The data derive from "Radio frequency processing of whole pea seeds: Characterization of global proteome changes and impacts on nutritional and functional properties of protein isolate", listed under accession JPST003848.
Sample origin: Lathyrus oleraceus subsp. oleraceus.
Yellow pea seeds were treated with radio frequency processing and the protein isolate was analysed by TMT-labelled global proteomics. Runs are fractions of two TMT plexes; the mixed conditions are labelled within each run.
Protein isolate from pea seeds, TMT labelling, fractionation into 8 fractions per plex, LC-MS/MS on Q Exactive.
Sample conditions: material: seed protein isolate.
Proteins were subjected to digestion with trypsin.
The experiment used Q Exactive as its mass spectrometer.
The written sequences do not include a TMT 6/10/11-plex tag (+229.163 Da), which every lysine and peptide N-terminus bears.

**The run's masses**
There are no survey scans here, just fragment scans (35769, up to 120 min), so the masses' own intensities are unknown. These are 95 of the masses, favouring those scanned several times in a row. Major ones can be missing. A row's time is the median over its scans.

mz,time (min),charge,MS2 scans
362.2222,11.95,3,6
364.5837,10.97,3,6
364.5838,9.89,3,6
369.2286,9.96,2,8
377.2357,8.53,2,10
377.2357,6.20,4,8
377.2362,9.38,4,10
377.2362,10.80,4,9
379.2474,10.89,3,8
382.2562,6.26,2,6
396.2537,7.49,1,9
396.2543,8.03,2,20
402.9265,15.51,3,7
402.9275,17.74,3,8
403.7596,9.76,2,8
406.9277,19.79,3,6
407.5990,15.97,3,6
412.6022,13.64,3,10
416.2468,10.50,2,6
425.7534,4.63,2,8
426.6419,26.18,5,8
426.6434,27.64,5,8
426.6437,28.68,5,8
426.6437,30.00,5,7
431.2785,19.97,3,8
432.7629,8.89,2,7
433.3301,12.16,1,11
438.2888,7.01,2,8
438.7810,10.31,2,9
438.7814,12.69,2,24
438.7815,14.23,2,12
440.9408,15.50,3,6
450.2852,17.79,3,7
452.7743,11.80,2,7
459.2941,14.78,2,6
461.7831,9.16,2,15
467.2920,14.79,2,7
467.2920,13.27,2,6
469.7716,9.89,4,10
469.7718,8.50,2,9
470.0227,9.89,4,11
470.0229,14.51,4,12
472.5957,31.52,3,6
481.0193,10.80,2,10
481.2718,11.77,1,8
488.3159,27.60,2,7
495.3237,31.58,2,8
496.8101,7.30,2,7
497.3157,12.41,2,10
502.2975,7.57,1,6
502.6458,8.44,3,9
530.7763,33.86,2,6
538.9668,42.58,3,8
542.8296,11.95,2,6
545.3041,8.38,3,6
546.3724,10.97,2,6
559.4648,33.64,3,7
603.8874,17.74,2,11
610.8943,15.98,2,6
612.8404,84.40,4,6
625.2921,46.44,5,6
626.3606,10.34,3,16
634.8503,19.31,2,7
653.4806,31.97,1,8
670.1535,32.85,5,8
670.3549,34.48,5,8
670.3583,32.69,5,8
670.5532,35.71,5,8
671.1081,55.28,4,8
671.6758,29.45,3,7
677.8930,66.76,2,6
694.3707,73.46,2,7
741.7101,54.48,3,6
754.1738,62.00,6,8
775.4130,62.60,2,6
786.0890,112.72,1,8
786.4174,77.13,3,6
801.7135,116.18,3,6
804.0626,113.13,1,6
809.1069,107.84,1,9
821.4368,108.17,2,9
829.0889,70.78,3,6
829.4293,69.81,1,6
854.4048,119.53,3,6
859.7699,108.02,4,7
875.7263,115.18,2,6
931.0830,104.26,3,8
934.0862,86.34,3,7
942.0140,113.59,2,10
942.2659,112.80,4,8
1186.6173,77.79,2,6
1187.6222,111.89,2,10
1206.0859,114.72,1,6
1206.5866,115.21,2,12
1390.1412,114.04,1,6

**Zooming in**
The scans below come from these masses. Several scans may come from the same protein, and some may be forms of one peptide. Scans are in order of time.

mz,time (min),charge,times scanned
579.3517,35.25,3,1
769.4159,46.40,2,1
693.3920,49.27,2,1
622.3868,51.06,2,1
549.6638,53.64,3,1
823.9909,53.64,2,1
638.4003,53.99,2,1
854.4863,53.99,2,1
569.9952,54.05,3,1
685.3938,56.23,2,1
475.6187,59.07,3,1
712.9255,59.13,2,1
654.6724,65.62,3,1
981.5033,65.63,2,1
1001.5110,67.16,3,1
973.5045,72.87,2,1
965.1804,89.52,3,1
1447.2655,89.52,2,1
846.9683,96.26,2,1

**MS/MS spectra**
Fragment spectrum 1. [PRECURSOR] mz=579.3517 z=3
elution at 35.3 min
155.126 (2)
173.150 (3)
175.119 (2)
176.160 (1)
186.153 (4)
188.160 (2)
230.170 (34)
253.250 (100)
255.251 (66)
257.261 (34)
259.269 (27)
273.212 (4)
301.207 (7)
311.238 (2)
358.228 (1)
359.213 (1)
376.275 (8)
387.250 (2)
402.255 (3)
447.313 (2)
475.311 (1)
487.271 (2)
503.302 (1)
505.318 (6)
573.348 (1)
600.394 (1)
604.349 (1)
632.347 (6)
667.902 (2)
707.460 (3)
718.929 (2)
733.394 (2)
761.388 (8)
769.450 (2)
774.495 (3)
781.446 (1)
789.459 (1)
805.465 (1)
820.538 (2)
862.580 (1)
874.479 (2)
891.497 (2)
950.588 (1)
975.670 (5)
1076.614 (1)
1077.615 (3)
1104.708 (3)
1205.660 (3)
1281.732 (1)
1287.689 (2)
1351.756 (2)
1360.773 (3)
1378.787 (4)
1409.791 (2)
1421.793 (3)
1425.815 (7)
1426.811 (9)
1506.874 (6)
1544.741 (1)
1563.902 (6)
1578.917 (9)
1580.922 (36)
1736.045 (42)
Fragment matches: 376.275 [y1 +K], 505.318 [y2 +E], 862.580 [y3 +K], 975.670 [y4 +L], 1104.708 [y5 +E], 667.902 [y7^2+ +TE], 301.207 [b1 +A], 402.255 [b2 +T], 503.302 [b3 +T], 632.347 [b4 +E], 761.388 [b5 +E], 874.479 [b6 +L], 1360.773 [b8 +KE], 273.212 [a1], 475.311 [a3], 604.349 [a4], 733.394 [a5], 573.348 [precursor-H2O^3+], 1736.045 [precursor], 230.170 [cleaved tag]
Peptide: ATTEELKEK - fairly confident

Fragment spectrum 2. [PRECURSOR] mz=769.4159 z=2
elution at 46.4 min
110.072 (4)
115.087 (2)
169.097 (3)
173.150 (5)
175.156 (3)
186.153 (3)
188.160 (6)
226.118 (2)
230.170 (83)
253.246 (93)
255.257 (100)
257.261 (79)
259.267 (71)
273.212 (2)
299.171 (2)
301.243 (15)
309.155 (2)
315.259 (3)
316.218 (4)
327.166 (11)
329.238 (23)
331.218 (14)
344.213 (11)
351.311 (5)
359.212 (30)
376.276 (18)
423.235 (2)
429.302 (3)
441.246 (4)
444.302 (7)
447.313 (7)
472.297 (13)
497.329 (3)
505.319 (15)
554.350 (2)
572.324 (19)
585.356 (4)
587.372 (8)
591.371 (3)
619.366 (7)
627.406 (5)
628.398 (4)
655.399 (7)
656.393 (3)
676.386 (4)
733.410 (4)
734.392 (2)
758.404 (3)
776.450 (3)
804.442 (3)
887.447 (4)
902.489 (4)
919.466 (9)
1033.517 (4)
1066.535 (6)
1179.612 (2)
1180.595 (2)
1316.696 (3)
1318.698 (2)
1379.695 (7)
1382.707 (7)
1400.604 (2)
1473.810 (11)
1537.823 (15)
Fragment matches: 376.276 [y1 +K], 505.319 [y2 +E], 734.392 [y4 +ND], 919.466 [y7 +GGA], 1066.535 [y8 +F], 1179.612 [y9 +L], 359.212 [b1 +E], 472.297 [b2 +L], 619.366 [b3 +F], 676.386 [b4 +G], 733.410 [b5 +G], 804.442 [b6 +A], 1033.517 [b8 +ND], 331.218 [a1], 444.302 [a2], 591.371 [a3], 776.450 [a6], 1537.823 [precursor], 230.170 [cleaved tag]
Peptide: ELFGGANDEK - confident

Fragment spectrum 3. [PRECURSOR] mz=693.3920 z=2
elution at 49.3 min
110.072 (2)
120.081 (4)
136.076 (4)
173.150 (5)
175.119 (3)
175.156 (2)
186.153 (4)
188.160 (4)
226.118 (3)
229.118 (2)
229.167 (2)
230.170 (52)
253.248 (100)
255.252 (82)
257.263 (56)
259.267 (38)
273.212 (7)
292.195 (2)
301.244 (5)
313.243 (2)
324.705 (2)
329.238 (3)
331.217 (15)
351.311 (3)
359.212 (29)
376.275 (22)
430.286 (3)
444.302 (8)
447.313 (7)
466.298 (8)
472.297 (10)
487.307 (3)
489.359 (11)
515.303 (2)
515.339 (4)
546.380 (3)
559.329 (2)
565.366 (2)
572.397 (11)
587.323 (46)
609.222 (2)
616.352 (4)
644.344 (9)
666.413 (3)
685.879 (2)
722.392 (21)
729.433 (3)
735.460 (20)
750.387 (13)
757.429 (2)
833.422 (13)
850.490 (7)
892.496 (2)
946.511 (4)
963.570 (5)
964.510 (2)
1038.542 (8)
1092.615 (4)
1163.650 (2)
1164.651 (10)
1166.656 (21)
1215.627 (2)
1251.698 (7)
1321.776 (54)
Fragment matches: 376.275 [y1 +K], 489.359 [y2 +L], 359.212 [b1 +E], 472.297 [b2 +I], 587.323 [b3 +D], 750.387 [b4 +Y], 572.397 [y3-CH4SO], 735.460 [y4-CH4SO], 850.490 [y5-CH4SO], 963.570 [y6-CH4SO], 833.422 [b5-CH4SO], 946.511 [b6-CH4SO], 331.217 [a1], 444.302 [a2], 559.329 [a3], 722.392 [a4], 136.076 [immonium Y], 230.170 [cleaved tag]
Peptide: EIDYM(ox)LK - confident

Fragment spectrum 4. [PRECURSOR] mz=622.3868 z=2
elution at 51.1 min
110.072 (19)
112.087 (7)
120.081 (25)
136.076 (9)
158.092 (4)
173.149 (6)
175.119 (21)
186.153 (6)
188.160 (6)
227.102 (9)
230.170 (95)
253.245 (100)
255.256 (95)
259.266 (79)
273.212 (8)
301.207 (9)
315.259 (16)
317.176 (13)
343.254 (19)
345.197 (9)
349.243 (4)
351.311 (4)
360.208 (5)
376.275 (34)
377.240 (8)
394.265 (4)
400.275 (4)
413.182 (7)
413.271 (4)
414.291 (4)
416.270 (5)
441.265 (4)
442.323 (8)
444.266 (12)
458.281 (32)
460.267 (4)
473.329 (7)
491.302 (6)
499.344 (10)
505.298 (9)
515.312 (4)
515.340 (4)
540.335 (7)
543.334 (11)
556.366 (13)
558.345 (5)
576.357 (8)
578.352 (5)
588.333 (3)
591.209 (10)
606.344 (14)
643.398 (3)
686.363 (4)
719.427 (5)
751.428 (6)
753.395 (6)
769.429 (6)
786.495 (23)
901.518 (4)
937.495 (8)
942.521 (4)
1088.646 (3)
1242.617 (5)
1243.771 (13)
Fragment matches: 376.275 [y1 +K], 576.357 [y3 +AE], 786.495 [y5 +PL], 901.518 [y6 +D], 343.254 [b1 +L], 458.281 [b2 +D], 558.345 [y3-H2O], 315.259 [a1], 1243.771 [precursor], 230.170 [cleaved tag]
Peptide: LDPLAEK - doubtful; alternatively IDPLAEK - doubtful
Probable second peptide in the scan: IVNSQGNAVFDDK (3+, m/z 622.35): 442.323 [b2], 491.302 [y2], 556.366 [b3], 643.398 [b4], 753.395 [y4], 942.521 [b7]

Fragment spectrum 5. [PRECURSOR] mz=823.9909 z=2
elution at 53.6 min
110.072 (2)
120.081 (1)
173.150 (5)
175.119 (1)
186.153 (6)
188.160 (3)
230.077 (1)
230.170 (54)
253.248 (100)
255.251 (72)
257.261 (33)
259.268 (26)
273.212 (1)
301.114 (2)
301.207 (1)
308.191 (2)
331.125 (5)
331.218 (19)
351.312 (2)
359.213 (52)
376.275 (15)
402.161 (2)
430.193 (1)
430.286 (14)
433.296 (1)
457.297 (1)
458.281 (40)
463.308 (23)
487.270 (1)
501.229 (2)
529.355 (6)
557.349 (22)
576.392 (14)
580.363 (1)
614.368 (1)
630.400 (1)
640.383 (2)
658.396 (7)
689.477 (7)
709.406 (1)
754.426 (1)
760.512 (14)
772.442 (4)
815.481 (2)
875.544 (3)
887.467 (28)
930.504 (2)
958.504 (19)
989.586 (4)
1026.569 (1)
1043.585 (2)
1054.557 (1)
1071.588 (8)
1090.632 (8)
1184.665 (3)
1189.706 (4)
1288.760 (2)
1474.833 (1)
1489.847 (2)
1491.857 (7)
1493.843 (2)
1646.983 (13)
Fragment matches: 376.275 [y1 +K], 463.308 [y2 +S], 576.392 [y3 +L], 689.477 [y4 +L], 760.512 [y5 +A], 875.544 [y6 +D], 989.586 [y7 +N], 1090.632 [y8 +T], 1189.706 [y9 +V], 1288.760 [y10 +V], 359.213 [b1 +E], 458.281 [b2 +V], 557.349 [b3 +V], 658.396 [b4 +T], 772.442 [b5 +N], 887.467 [b6 +D], 958.504 [b7 +A], 1071.588 [b8 +L], 1184.665 [b9 +L], 640.383 [b4-H2O], 754.426 [b5-H2O], 1054.557 [b8-NH3], 331.218 [a1], 430.286 [a2], 529.355 [a3], 630.400 [a4], 930.504 [a7], 815.481 [precursor-NH3^2+], 1646.983 [precursor], 230.077 [ND internal], 301.114 [NDA internal], 331.125 [TND internal], 402.161 [TNDA internal], 430.193 [VTND internal], 230.170 [cleaved tag]
Peptide: EVVTNDALLSK - confident

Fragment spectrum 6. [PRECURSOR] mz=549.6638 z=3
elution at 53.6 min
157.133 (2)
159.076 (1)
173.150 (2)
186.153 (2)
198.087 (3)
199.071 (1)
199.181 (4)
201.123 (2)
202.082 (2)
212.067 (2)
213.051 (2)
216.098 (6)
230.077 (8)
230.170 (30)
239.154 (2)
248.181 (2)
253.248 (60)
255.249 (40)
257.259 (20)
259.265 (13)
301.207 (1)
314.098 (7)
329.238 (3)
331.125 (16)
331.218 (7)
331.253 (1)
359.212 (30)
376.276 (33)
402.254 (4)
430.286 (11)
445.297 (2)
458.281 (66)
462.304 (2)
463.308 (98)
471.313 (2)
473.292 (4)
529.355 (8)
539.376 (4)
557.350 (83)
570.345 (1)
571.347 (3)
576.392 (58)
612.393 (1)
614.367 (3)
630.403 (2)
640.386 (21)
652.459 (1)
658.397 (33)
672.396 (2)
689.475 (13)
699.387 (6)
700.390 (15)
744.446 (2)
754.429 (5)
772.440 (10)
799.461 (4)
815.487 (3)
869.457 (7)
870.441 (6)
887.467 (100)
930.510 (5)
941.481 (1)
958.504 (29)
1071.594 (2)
Same neutral mass as scan 5, at another charge and at about the same time. Shared peaks include scan 5's b5, b6, b7, b8, y1, y2, y3 and y4.
Fragment matches: 376.276 [y1 +K], 463.308 [y2 +S], 576.392 [y3 +L], 689.475 [y4 +L], 359.212 [b1 +E], 458.281 [b2 +V], 557.350 [b3 +V], 658.397 [b4 +T], 772.440 [b5 +N], 887.467 [b6 +D], 958.504 [b7 +A], 1071.594 [b8 +L], 445.297 [y2-H2O], 640.386 [b4-H2O], 754.429 [b5-H2O], 869.457 [b6-H2O], 870.441 [b6-NH3], 941.481 [b7-NH3], 331.218 [a1], 430.286 [a2], 529.355 [a3], 630.403 [a4], 744.446 [a5], 930.510 [a7], 198.087 [TN-H2O internal], 201.123 [VT internal], 202.082 [ND-CO internal], 216.098 [TN internal], 230.077 [ND internal], 331.125 [TND internal], 230.170 [cleaved tag]
Peptide: EVVTNDALLSK - confident

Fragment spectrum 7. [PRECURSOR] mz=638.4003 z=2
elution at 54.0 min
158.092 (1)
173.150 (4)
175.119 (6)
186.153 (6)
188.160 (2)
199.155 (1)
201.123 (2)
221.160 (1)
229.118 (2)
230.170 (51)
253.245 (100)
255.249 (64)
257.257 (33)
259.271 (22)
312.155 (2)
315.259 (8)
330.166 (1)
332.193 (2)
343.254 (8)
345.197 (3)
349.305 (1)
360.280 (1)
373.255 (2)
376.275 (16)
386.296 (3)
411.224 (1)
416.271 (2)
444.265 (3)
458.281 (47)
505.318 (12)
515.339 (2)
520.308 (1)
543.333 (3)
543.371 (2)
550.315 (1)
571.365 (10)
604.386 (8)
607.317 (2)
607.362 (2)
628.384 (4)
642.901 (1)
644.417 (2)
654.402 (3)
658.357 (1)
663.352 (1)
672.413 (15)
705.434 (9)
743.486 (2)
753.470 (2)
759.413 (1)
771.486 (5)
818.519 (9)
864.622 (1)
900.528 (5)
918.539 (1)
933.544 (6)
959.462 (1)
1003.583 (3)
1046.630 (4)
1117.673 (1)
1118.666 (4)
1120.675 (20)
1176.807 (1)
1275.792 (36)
Fragment matches: 376.275 [y1 +K], 505.318 [y2 +E], 604.386 [y3 +V], 705.434 [y4 +T], 818.519 [y5 +I], 933.544 [y6 +D], 343.254 [b1 +L], 458.281 [b2 +D], 571.365 [b3 +I], 672.413 [b4 +T], 771.486 [b5 +V], 900.528 [b6 +E], 654.402 [b4-H2O], 753.470 [b5-H2O], 315.259 [a1], 543.371 [a3], 644.417 [a4], 743.486 [a5], 1275.792 [precursor], 312.155 [DIT-H2O internal], 330.166 [DIT internal], 230.170 [cleaved tag]
Peptide: LDITVEK - confident

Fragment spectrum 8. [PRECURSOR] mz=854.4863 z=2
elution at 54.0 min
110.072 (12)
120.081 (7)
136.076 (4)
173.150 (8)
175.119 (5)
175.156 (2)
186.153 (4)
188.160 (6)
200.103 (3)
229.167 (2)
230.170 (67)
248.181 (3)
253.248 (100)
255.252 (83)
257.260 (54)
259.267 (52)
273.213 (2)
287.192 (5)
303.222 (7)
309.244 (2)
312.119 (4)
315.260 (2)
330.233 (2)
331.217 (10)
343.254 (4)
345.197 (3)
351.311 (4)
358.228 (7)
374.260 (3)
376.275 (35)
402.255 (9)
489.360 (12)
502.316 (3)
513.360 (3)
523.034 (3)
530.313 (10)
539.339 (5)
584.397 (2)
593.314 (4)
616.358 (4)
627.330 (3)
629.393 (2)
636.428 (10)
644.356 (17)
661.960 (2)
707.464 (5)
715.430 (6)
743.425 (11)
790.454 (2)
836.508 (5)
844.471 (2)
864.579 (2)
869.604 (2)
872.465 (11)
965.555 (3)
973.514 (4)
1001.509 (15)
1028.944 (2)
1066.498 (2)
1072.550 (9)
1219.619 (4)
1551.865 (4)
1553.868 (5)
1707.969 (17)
Fragment matches: 376.275 [y1 +K], 489.360 [y2 +I], 636.428 [y3 +F], 707.464 [y4 +A], 836.508 [y5 +E], 965.555 [y6 +E], 331.217 [b1 +T], 402.255 [b2 +A], 530.313 [b3 +Q], 644.356 [b4 +N], 743.425 [b5 +V], 872.465 [b6 +E], 1001.509 [b7 +E], 1072.550 [b8 +A], 1219.619 [b9 +F], 627.330 [b4-NH3], 303.222 [a1], 374.260 [a2], 502.316 [a3], 616.358 [a4], 715.430 [a5], 844.471 [a6], 973.514 [a7], 1707.969 [precursor], 120.081 [immonium F], 230.170 [cleaved tag]
Peptide: TAQNVEEAFIK - confident

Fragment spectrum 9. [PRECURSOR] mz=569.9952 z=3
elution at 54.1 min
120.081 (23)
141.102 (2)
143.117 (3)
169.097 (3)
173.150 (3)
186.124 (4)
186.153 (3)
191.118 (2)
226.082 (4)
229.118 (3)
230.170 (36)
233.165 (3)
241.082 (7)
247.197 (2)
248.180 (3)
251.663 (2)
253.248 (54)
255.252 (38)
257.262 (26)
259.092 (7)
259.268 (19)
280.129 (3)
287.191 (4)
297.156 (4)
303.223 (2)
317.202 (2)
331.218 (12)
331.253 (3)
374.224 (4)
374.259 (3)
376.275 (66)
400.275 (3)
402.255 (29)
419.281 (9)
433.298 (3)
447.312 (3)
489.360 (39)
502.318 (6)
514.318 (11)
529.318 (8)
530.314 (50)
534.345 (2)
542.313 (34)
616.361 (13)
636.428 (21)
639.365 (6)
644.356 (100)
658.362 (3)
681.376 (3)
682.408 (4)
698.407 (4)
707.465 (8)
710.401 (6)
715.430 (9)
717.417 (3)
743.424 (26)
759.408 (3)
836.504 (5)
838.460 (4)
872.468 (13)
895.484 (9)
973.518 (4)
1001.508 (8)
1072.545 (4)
Same neutral mass as scan 8, at another charge and at about the same time. Recurring here: that scan's b6, b7, b8, y1, y2, y3, y4 and y5.
Fragment matches: 376.275 [y1 +K], 489.360 [y2 +I], 636.428 [y3 +F], 707.465 [y4 +A], 836.504 [y5 +E], 331.218 [b1 +T], 402.255 [b2 +A], 530.314 [b3 +Q], 644.356 [b4 +N], 743.424 [b5 +V], 872.468 [b6 +E], 1001.508 [b7 +E], 1072.545 [b8 +A], 303.223 [a1], 374.259 [a2], 502.318 [a3], 616.361 [a4], 715.430 [a5], 973.518 [a7], 229.118 [VE internal], 241.082 [EE-H2O internal], 259.092 [EE internal], 120.081 [immonium F], 230.170 [cleaved tag]
Peptide: TAQNVEEAFIK - confident

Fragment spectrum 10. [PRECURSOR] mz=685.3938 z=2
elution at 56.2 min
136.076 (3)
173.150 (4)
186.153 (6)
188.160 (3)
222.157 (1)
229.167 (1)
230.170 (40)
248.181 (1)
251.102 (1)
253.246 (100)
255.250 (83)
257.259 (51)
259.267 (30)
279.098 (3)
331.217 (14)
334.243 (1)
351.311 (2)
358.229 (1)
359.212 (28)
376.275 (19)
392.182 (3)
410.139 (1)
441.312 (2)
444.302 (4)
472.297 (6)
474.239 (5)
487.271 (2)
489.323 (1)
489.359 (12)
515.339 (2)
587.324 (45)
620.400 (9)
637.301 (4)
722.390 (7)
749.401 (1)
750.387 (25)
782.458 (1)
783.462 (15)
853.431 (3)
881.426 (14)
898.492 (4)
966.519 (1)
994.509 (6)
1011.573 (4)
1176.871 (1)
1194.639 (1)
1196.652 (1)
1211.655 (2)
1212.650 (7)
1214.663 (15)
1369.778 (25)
Relative to scan 3, the neutral mass is about 16.00 Da lighter. The peaks in common include that scan's b1, b2, b3, b4, y1 and y2.
Fragment matches: 376.275 [y1 +K], 489.359 [y2 +L], 620.400 [y3 +M], 783.462 [y4 +Y], 898.492 [y5 +D], 1011.573 [y6 +I], 359.212 [b1 +E], 472.297 [b2 +I], 587.324 [b3 +D], 750.387 [b4 +Y], 881.426 [b5 +M], 994.509 [b6 +L], 331.217 [a1], 444.302 [a2], 722.390 [a4], 853.431 [a5], 966.519 [a6], 1369.778 [precursor], 392.182 [IDY internal], 410.139 [DYM internal], 136.076 [immonium Y], 230.170 [cleaved tag]
Peptide: EIDYMLK - confident

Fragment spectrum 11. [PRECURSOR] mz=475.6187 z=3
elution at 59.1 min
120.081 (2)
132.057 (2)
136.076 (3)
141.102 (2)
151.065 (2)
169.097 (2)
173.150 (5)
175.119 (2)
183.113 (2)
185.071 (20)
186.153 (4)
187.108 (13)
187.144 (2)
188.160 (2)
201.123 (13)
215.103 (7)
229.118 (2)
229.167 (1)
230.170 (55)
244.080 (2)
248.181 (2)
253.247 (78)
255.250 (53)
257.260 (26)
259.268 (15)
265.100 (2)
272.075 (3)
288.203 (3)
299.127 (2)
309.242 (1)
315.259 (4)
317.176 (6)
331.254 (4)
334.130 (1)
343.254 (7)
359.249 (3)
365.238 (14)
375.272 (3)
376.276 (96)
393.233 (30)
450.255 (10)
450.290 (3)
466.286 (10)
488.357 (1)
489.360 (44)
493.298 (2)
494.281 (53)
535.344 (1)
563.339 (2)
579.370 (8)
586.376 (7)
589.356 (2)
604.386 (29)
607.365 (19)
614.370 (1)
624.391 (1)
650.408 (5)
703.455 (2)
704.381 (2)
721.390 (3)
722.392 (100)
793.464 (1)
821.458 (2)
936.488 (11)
Fragment matches: 376.276 [y1 +K], 489.360 [y2 +L], 604.386 [y3 +D], 703.455 [y4 +V], 466.286 [y6^2+ +LD], 393.233 [b1 +Y], 494.281 [b2 +T], 607.365 [b3 +L], 722.392 [b4 +D], 821.458 [b5 +V], 936.488 [b6 +D], 359.249 [y1-NH3], 586.376 [y3-H2O], 589.356 [b3-H2O], 704.381 [b4-H2O], 365.238 [a1], 579.370 [a3], 793.464 [a5], 187.108 [DV-CO internal], 201.123 [LD-CO internal], 215.103 [DV internal], 229.118 [LD internal], 136.076 [immonium Y], 230.170 [cleaved tag]
Peptide: YTLDVDLK - confident

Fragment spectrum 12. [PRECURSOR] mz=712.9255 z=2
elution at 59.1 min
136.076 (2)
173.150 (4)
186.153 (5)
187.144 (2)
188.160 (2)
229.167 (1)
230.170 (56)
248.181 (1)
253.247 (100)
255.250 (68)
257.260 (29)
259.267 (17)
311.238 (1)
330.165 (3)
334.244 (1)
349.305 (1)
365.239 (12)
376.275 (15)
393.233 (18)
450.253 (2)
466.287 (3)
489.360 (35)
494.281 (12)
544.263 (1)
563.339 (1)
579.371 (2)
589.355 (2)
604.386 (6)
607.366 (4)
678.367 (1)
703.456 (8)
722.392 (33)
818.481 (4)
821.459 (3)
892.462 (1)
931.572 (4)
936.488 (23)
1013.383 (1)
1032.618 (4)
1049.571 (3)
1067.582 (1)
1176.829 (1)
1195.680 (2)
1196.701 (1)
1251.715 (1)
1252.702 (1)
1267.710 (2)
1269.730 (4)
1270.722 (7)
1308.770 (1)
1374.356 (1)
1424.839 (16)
Same neutral mass as scan 11, at another charge and at about the same time. Shared peaks include that scan's b4, b5, b6, y1, y2, y3, y4 and y6^2+.
Fragment matches: 376.275 [y1 +K], 489.360 [y2 +L], 604.386 [y3 +D], 703.456 [y4 +V], 818.481 [y5 +D], 931.572 [y6 +L], 466.287 [y6^2+], 1032.618 [y7 +T], 393.233 [b1 +Y], 494.281 [b2 +T], 607.366 [b3 +L], 722.392 [b4 +D], 821.459 [b5 +V], 936.488 [b6 +D], 1049.571 [b7 +L], 589.355 [b3-H2O], 365.239 [a1], 579.371 [a3], 1424.839 [precursor], 330.165 [TLD internal], 136.076 [immonium Y], 230.170 [cleaved tag]
Peptide: YTLDVDLK - confident

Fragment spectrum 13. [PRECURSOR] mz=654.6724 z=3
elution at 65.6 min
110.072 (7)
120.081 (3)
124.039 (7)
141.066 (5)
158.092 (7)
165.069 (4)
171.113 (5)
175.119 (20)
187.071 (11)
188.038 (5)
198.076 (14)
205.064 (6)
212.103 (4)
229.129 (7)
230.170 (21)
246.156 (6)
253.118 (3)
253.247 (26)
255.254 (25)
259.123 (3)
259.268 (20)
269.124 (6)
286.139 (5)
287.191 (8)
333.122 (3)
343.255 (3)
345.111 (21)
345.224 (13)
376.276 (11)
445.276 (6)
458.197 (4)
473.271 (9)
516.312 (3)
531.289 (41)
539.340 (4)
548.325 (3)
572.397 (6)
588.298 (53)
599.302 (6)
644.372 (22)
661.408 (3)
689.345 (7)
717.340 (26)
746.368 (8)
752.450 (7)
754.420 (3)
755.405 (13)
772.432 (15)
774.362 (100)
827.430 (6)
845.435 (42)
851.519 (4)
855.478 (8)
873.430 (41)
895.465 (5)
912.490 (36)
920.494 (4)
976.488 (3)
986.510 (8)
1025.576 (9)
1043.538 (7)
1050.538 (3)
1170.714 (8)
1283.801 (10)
Fragment matches: 175.119 [y1 +R], 246.156 [y2 +A], 345.224 [y3 +V], 531.289 [y5 +GE], 644.372 [y6 +L], 772.432 [y7 +Q], 976.488 [y9 +GM(ox)], 287.191 [b1 +G], 473.271 [b2 +W], 588.298 [b3 +D], 717.340 [b4 +E], 774.362 [b5 +G], 873.430 [b6 +V], 986.510 [b7 +L], 1043.538 [b8 +G], 158.092 [y1-NH3], 229.129 [y2-NH3], 754.420 [y7-H2O], 755.405 [y7-NH3], 912.490 [y9-CH4SO], 1025.576 [y10-CH4SO], 445.276 [a2], 689.345 [a4], 746.368 [a5], 845.435 [a6], 171.113 [LG internal], 187.071 [EG internal], 205.064 [GM(ox) internal], 286.139 [EGV internal], 333.122 [GM(ox)Q internal], 230.170 [cleaved tag]
Peptide: GWDEGVLGM(ox)QLGEVAR - confident

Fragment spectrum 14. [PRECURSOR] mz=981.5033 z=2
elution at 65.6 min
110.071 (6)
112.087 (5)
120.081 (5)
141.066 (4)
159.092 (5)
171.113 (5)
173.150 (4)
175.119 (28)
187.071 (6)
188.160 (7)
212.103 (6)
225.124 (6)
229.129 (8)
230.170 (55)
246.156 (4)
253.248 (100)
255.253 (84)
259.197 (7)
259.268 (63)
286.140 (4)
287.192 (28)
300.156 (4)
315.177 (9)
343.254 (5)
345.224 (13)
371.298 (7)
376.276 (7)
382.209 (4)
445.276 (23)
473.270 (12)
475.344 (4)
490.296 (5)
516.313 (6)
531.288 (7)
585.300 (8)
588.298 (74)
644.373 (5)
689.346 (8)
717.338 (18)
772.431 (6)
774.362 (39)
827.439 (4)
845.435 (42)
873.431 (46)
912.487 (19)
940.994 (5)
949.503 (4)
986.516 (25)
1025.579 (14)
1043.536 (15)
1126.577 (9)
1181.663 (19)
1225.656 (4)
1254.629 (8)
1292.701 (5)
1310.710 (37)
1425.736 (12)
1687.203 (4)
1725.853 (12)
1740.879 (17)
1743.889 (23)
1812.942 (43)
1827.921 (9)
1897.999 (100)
The same neutral mass as scan 13, in a different charge state and at about the same time. Shared peaks include that scan's b7, b8, y1, y2, y3, y5, y6 and y7.
Fragment matches: 175.119 [y1 +R], 246.156 [y2 +A], 345.224 [y3 +V], 531.288 [y5 +GE], 644.373 [y6 +L], 772.431 [y7 +Q], 287.192 [b1 +G], 473.270 [b2 +W], 588.298 [b3 +D], 717.338 [b4 +E], 774.362 [b5 +G], 873.431 [b6 +V], 986.516 [b7 +L], 1043.536 [b8 +G], 229.129 [y2-NH3], 912.487 [y9-CH4SO], 1025.579 [y10-CH4SO], 1181.663 [y12-CH4SO], 1310.710 [y13-CH4SO], 1425.736 [y14-CH4SO], 1126.577 [b9-CH4SO], 1254.629 [b10-CH4SO], 259.197 [a1], 445.276 [a2], 689.346 [a4], 845.435 [a6], 949.503 [precursor-CH4SO^2+], 286.140 [EGV internal], 300.156 [LGE internal], 112.087 [immonium R-NH3], 159.092 [immonium W], 230.170 [cleaved tag]
Peptide: GWDEGVLGM(ox)QLGEVAR - confident

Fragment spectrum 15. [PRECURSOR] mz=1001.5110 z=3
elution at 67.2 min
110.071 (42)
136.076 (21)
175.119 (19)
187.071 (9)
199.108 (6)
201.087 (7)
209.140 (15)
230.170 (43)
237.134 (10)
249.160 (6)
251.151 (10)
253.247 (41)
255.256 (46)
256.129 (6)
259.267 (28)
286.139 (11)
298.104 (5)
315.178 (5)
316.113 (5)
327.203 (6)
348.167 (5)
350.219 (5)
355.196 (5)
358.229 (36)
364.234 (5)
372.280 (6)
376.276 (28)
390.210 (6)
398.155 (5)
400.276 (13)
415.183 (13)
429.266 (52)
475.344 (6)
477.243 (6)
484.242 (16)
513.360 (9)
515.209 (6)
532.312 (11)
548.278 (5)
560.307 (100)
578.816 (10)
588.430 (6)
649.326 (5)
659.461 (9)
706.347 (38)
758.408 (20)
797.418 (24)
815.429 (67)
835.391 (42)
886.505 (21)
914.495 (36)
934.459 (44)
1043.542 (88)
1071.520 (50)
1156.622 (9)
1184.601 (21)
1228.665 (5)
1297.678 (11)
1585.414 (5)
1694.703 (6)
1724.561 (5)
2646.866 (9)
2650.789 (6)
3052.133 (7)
Fragment matches: 175.119 [y1 +R], 390.210 [y3 +SQ], 477.243 [y4 +S], 548.278 [y5 +A], 649.326 [y6 +T], 706.347 [y7 +G], 835.391 [y8 +E], 934.459 [y9 +V], 1071.520 [y10 +H], 1184.601 [y11 +L], 1297.678 [y12 +I], 358.229 [b1 +Q], 429.266 [b2 +A], 560.307 [b3 +M], 758.408 [b5 +PT], 815.429 [b6 +G], 914.495 [b7 +V], 1043.542 [b8 +E], 1156.622 [b9 +L], 797.418 [b6-H2O], 532.312 [a3], 886.505 [a7], 187.071 [EG internal], 199.108 [PT internal], 201.087 [AE internal], 209.140 [HV-CO internal], 237.134 [HV internal], 251.151 [LH internal], 256.129 [PTG internal], 286.139 [GVE internal], 298.104 [EGE-H2O internal], 316.113 [EGE internal], 350.219 [LHV internal], 355.196 [PTGV internal], 364.234 [ILH internal], 484.242 [PTGVE internal], 110.071 [immonium H], 136.076 [immonium Y], 230.170 [cleaved tag]
Peptide: QAMPTGVELAEGEYILHVEGTASSQR - confident

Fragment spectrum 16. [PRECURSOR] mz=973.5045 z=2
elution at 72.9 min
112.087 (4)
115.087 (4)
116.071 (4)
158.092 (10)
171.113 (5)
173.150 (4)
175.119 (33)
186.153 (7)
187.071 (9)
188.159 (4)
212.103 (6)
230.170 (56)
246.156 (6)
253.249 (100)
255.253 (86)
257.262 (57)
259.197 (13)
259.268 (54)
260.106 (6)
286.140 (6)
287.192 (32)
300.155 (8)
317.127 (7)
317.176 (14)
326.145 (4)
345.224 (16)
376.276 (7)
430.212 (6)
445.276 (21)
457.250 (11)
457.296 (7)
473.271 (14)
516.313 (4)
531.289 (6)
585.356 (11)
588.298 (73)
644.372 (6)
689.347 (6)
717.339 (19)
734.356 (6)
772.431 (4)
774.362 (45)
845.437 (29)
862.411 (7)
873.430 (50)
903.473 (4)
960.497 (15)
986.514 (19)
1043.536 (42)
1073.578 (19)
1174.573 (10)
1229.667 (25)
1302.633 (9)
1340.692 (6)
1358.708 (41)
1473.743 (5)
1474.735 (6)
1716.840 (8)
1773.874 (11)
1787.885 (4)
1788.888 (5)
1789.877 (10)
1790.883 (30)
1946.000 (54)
Compared with scan 14, this peptide measures about 16.00 Da lighter. The peaks in common include that scan's b7, b8, y1, y2, y3, y5, y6 and y7.
Fragment matches: 175.119 [y1 +R], 246.156 [y2 +A], 345.224 [y3 +V], 531.289 [y5 +GE], 644.372 [y6 +L], 772.431 [y7 +Q], 903.473 [y8 +M], 960.497 [y9 +G], 1073.578 [y10 +L], 1229.667 [y12 +GV], 1358.708 [y13 +E], 1473.743 [y14 +D], 287.192 [b1 +G], 473.271 [b2 +W], 588.298 [b3 +D], 717.339 [b4 +E], 774.362 [b5 +G], 873.430 [b6 +V], 986.514 [b7 +L], 1043.536 [b8 +G], 1174.573 [b9 +M], 1302.633 [b10 +Q], 158.092 [y1-NH3], 1340.692 [y13-H2O], 259.197 [a1], 445.276 [a2], 689.347 [a4], 845.437 [a6], 1946.000 [precursor], 171.113 [LG internal], 187.071 [EG internal], 260.106 [MQ internal], 286.140 [EGV internal], 300.155 [LGE internal], 317.127 [GMQ internal], 430.212 [LGMQ internal], 112.087 [immonium R-NH3], 230.170 [cleaved tag], 1474.735 [y14 iso1]
Peptide: GWDEGVLGMQLGEVAR - confident

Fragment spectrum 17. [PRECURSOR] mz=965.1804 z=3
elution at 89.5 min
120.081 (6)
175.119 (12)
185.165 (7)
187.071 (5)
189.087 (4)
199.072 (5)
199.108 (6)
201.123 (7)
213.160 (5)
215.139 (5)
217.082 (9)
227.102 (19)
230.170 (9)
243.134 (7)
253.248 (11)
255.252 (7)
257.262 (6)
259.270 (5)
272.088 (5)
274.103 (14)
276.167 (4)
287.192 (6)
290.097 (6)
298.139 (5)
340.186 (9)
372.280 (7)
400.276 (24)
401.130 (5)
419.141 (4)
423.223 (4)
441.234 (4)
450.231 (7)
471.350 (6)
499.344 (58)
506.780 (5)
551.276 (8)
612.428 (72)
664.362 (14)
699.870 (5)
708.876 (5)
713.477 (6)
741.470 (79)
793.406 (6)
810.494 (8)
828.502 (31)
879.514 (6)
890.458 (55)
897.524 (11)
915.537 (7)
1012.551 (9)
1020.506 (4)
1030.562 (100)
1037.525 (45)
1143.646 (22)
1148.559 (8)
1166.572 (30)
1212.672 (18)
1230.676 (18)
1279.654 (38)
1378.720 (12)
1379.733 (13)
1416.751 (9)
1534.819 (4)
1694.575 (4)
Fragment matches: 175.119 [y1 +R], 276.167 [y2 +T], 450.231 [y4 +SS], 551.276 [y5 +T], 664.362 [y6 +L], 793.406 [y7 +E], 890.458 [y8 +P], 1037.525 [y9 +F], 1166.572 [y10 +E], 1279.654 [y11 +L], 1378.720 [y12 +V], 1534.819 [y14 +GV], 287.192 [b1 +G], 400.276 [b2 +I], 499.344 [b3 +V], 612.428 [b4 +I], 741.470 [b5 +E], 828.502 [b6 +S], 915.537 [b7 +S], 1030.562 [b8 +D], 1143.646 [b9 +L], 1230.676 [b10 +S], 1416.751 [b12 +EG], 1020.506 [y9-NH3], 1148.559 [y10-H2O], 810.494 [b6-H2O], 897.524 [b7-H2O], 1012.551 [b8-H2O], 1212.672 [b10-H2O], 372.280 [a2], 471.350 [a3], 713.477 [a5], 185.165 [IV-CO internal], 187.071 [EG internal], 189.087 [TS internal], 199.072 [ES-H2O internal], 199.108 [PE-CO internal], 201.123 [LS internal], 213.160 [IV internal], 215.139 [LT internal], 217.082 [ES internal], 227.102 [PE internal], 243.134 [IE internal], 272.088 [SSD-H2O internal], 274.103 [SEG internal], 290.097 [SSD internal], 340.186 [PEL internal], 419.141 [ESSD internal], 441.234 [PELT internal], 120.081 [immonium F], 230.170 [cleaved tag], 1379.733 [y12 iso1]
Peptide: GIVIESSDLSEGVVLEFPELTSSTR - confident

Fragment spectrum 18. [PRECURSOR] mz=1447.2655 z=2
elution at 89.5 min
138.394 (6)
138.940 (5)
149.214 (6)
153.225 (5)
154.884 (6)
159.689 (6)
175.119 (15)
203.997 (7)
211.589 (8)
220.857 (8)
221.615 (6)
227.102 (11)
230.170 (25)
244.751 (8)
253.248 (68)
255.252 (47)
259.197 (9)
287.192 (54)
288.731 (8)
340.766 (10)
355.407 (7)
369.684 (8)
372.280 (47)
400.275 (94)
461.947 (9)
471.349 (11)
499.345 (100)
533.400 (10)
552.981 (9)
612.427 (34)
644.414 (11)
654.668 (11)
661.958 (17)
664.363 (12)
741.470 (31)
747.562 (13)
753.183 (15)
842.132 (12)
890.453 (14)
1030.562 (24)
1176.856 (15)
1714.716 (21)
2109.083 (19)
Same neutral mass as scan 17, in a different charge state and at about the same time. Shared peaks include scan 17's b2, b3, b4, b5, b8, y1, y6 and y8.
Fragment matches: 175.119 [y1 +R], 664.363 [y6], 890.453 [y8 +PE], 287.192 [b1 +G], 400.275 [b2 +I], 499.345 [b3 +V], 612.427 [b4 +I], 741.470 [b5 +E], 1030.562 [b8 +SSD], 259.197 [a1], 372.280 [a2], 471.349 [a3], 227.102 [PE internal], 230.170 [cleaved tag]
Peptide: GIVIESSDLSEGVVLEFPELTSSTR - fairly confident

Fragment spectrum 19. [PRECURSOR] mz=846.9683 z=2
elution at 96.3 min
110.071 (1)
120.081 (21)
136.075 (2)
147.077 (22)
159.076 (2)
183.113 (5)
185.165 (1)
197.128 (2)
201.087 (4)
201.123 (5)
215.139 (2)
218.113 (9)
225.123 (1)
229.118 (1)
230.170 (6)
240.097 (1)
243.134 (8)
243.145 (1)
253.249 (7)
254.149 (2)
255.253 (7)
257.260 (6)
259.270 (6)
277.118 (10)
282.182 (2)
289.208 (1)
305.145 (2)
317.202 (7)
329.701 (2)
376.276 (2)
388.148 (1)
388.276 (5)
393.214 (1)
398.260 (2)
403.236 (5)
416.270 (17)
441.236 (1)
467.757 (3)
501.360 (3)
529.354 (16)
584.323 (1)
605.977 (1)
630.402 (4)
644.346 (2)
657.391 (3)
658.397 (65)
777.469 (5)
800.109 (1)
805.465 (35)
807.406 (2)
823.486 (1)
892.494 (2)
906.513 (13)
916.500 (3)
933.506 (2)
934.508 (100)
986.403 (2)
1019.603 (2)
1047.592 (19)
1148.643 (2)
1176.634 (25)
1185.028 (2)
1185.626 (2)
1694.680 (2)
Fragment matches: 147.077 [y1 +Q], 218.113 [y2 +A], 305.145 [y3 +S], 317.202 [b1 +S], 416.270 [b2 +V], 529.354 [b3 +L], 658.397 [b4 +E], 805.465 [b5 +F], 934.508 [b6 +E], 1047.592 [b7 +I], 1176.634 [b8 +E], 201.087 [y2-NH3], 398.260 [b2-H2O], 916.500 [b6-H2O], 289.208 [a1], 388.276 [a2], 501.360 [a3], 630.402 [a4], 777.469 [a5], 906.513 [a6], 1019.603 [a7], 1148.643 [a8], 159.076 [SA internal], 183.113 [LS-H2O internal], 201.123 [LS internal], 215.139 [LE-CO internal], 225.123 [LE-H2O internal], 229.118 [EV internal], 243.134 [LE internal], 277.118 [EF internal], 120.081 [immonium F], 230.170 [cleaved tag]
Peptide: SVLEFEIEVLSAQ - confident

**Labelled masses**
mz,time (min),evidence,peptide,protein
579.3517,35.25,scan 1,ATTEELKEK,Uncharacterized protein (A0A9D4XYV0)
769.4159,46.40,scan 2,ELFGGANDEK,Eukaryotic translation initiation factor 3 30 kDa subunit (A0A9D5BJY4)
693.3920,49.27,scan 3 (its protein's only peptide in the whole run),EIDYM(ox)LK,Ribulose bisphosphate carboxylase small subunit (A0A9D4X7I8) (rests on one peptide)
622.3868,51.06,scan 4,LDPLAEK (only a guess),"Eukaryotic translation initiation factor 3 30 kDa subunit (A0A9D5BJY4), if the peptide is right"
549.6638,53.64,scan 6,EVVTNDALLSK,60S ribosomal protein L27 (A0A9D5BME2)
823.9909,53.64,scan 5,EVVTNDALLSK,60S ribosomal protein L27 (A0A9D5BME2)
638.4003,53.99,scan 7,LDITVEK,Uncharacterized protein (A0A9D4XYV0)
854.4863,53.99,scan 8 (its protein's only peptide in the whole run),TAQNVEEAFIK,Ras- protein RABB1c (A0A9D5BGP7) (rests on one peptide)
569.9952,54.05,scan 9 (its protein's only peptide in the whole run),TAQNVEEAFIK,Ras- protein RABB1c (A0A9D5BGP7) (rests on one peptide)
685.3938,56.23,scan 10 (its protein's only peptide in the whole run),EIDYMLK,Ribulose bisphosphate carboxylase small subunit (A0A9D4X7I8) (rests on one peptide)
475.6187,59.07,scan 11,YTLDVDLK,60S ribosomal protein L27 (A0A9D5BME2)
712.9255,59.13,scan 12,YTLDVDLK,60S ribosomal protein L27 (A0A9D5BME2)
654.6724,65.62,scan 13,GWDEGVLGM(ox)QLGEVAR,peptidylprolyl isomerase (A0A9D5BRB5)
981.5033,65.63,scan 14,GWDEGVLGM(ox)QLGEVAR,peptidylprolyl isomerase (A0A9D5BRB5)
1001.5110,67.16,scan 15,QAMPTGVELAEGEYILHVEGTASSQR,Uncharacterized protein (A0A9D4XYV0)
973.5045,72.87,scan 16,GWDEGVLGMQLGEVAR,peptidylprolyl isomerase (A0A9D5BRB5)
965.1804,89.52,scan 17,GIVIESSDLSEGVVLEFPELTSSTR,Uncharacterized protein (A0A9D4XYV0)
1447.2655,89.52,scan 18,GIVIESSDLSEGVVLEFPELTSSTR,Uncharacterized protein (A0A9D4XYV0)
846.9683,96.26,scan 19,SVLEFEIEVLSAQ,peptidylprolyl isomerase (A0A9D5BRB5)

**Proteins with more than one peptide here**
- Scans 1, 7, 15, 17 and 18: 4 peptides of Uncharacterized protein (KIW84_032929, A0A9D4XYV0). These scans cover residues 23-29, 196-221, 284-308 and 458-466 of its 713 residues.
- Scans 5, 6, 11 and 12: 2 peptides of 60S ribosomal protein L27 (KIW84_014168, A0A9D5BME2). These scans cover residues 85-103 of its 135 residues.
- Scans 13, 14, 16 and 19: 2 peptides of peptidylprolyl isomerase (KIW84_015691, A0A9D5BRB5). These scans cover residues 62-77 and 100-112 of its 112 residues.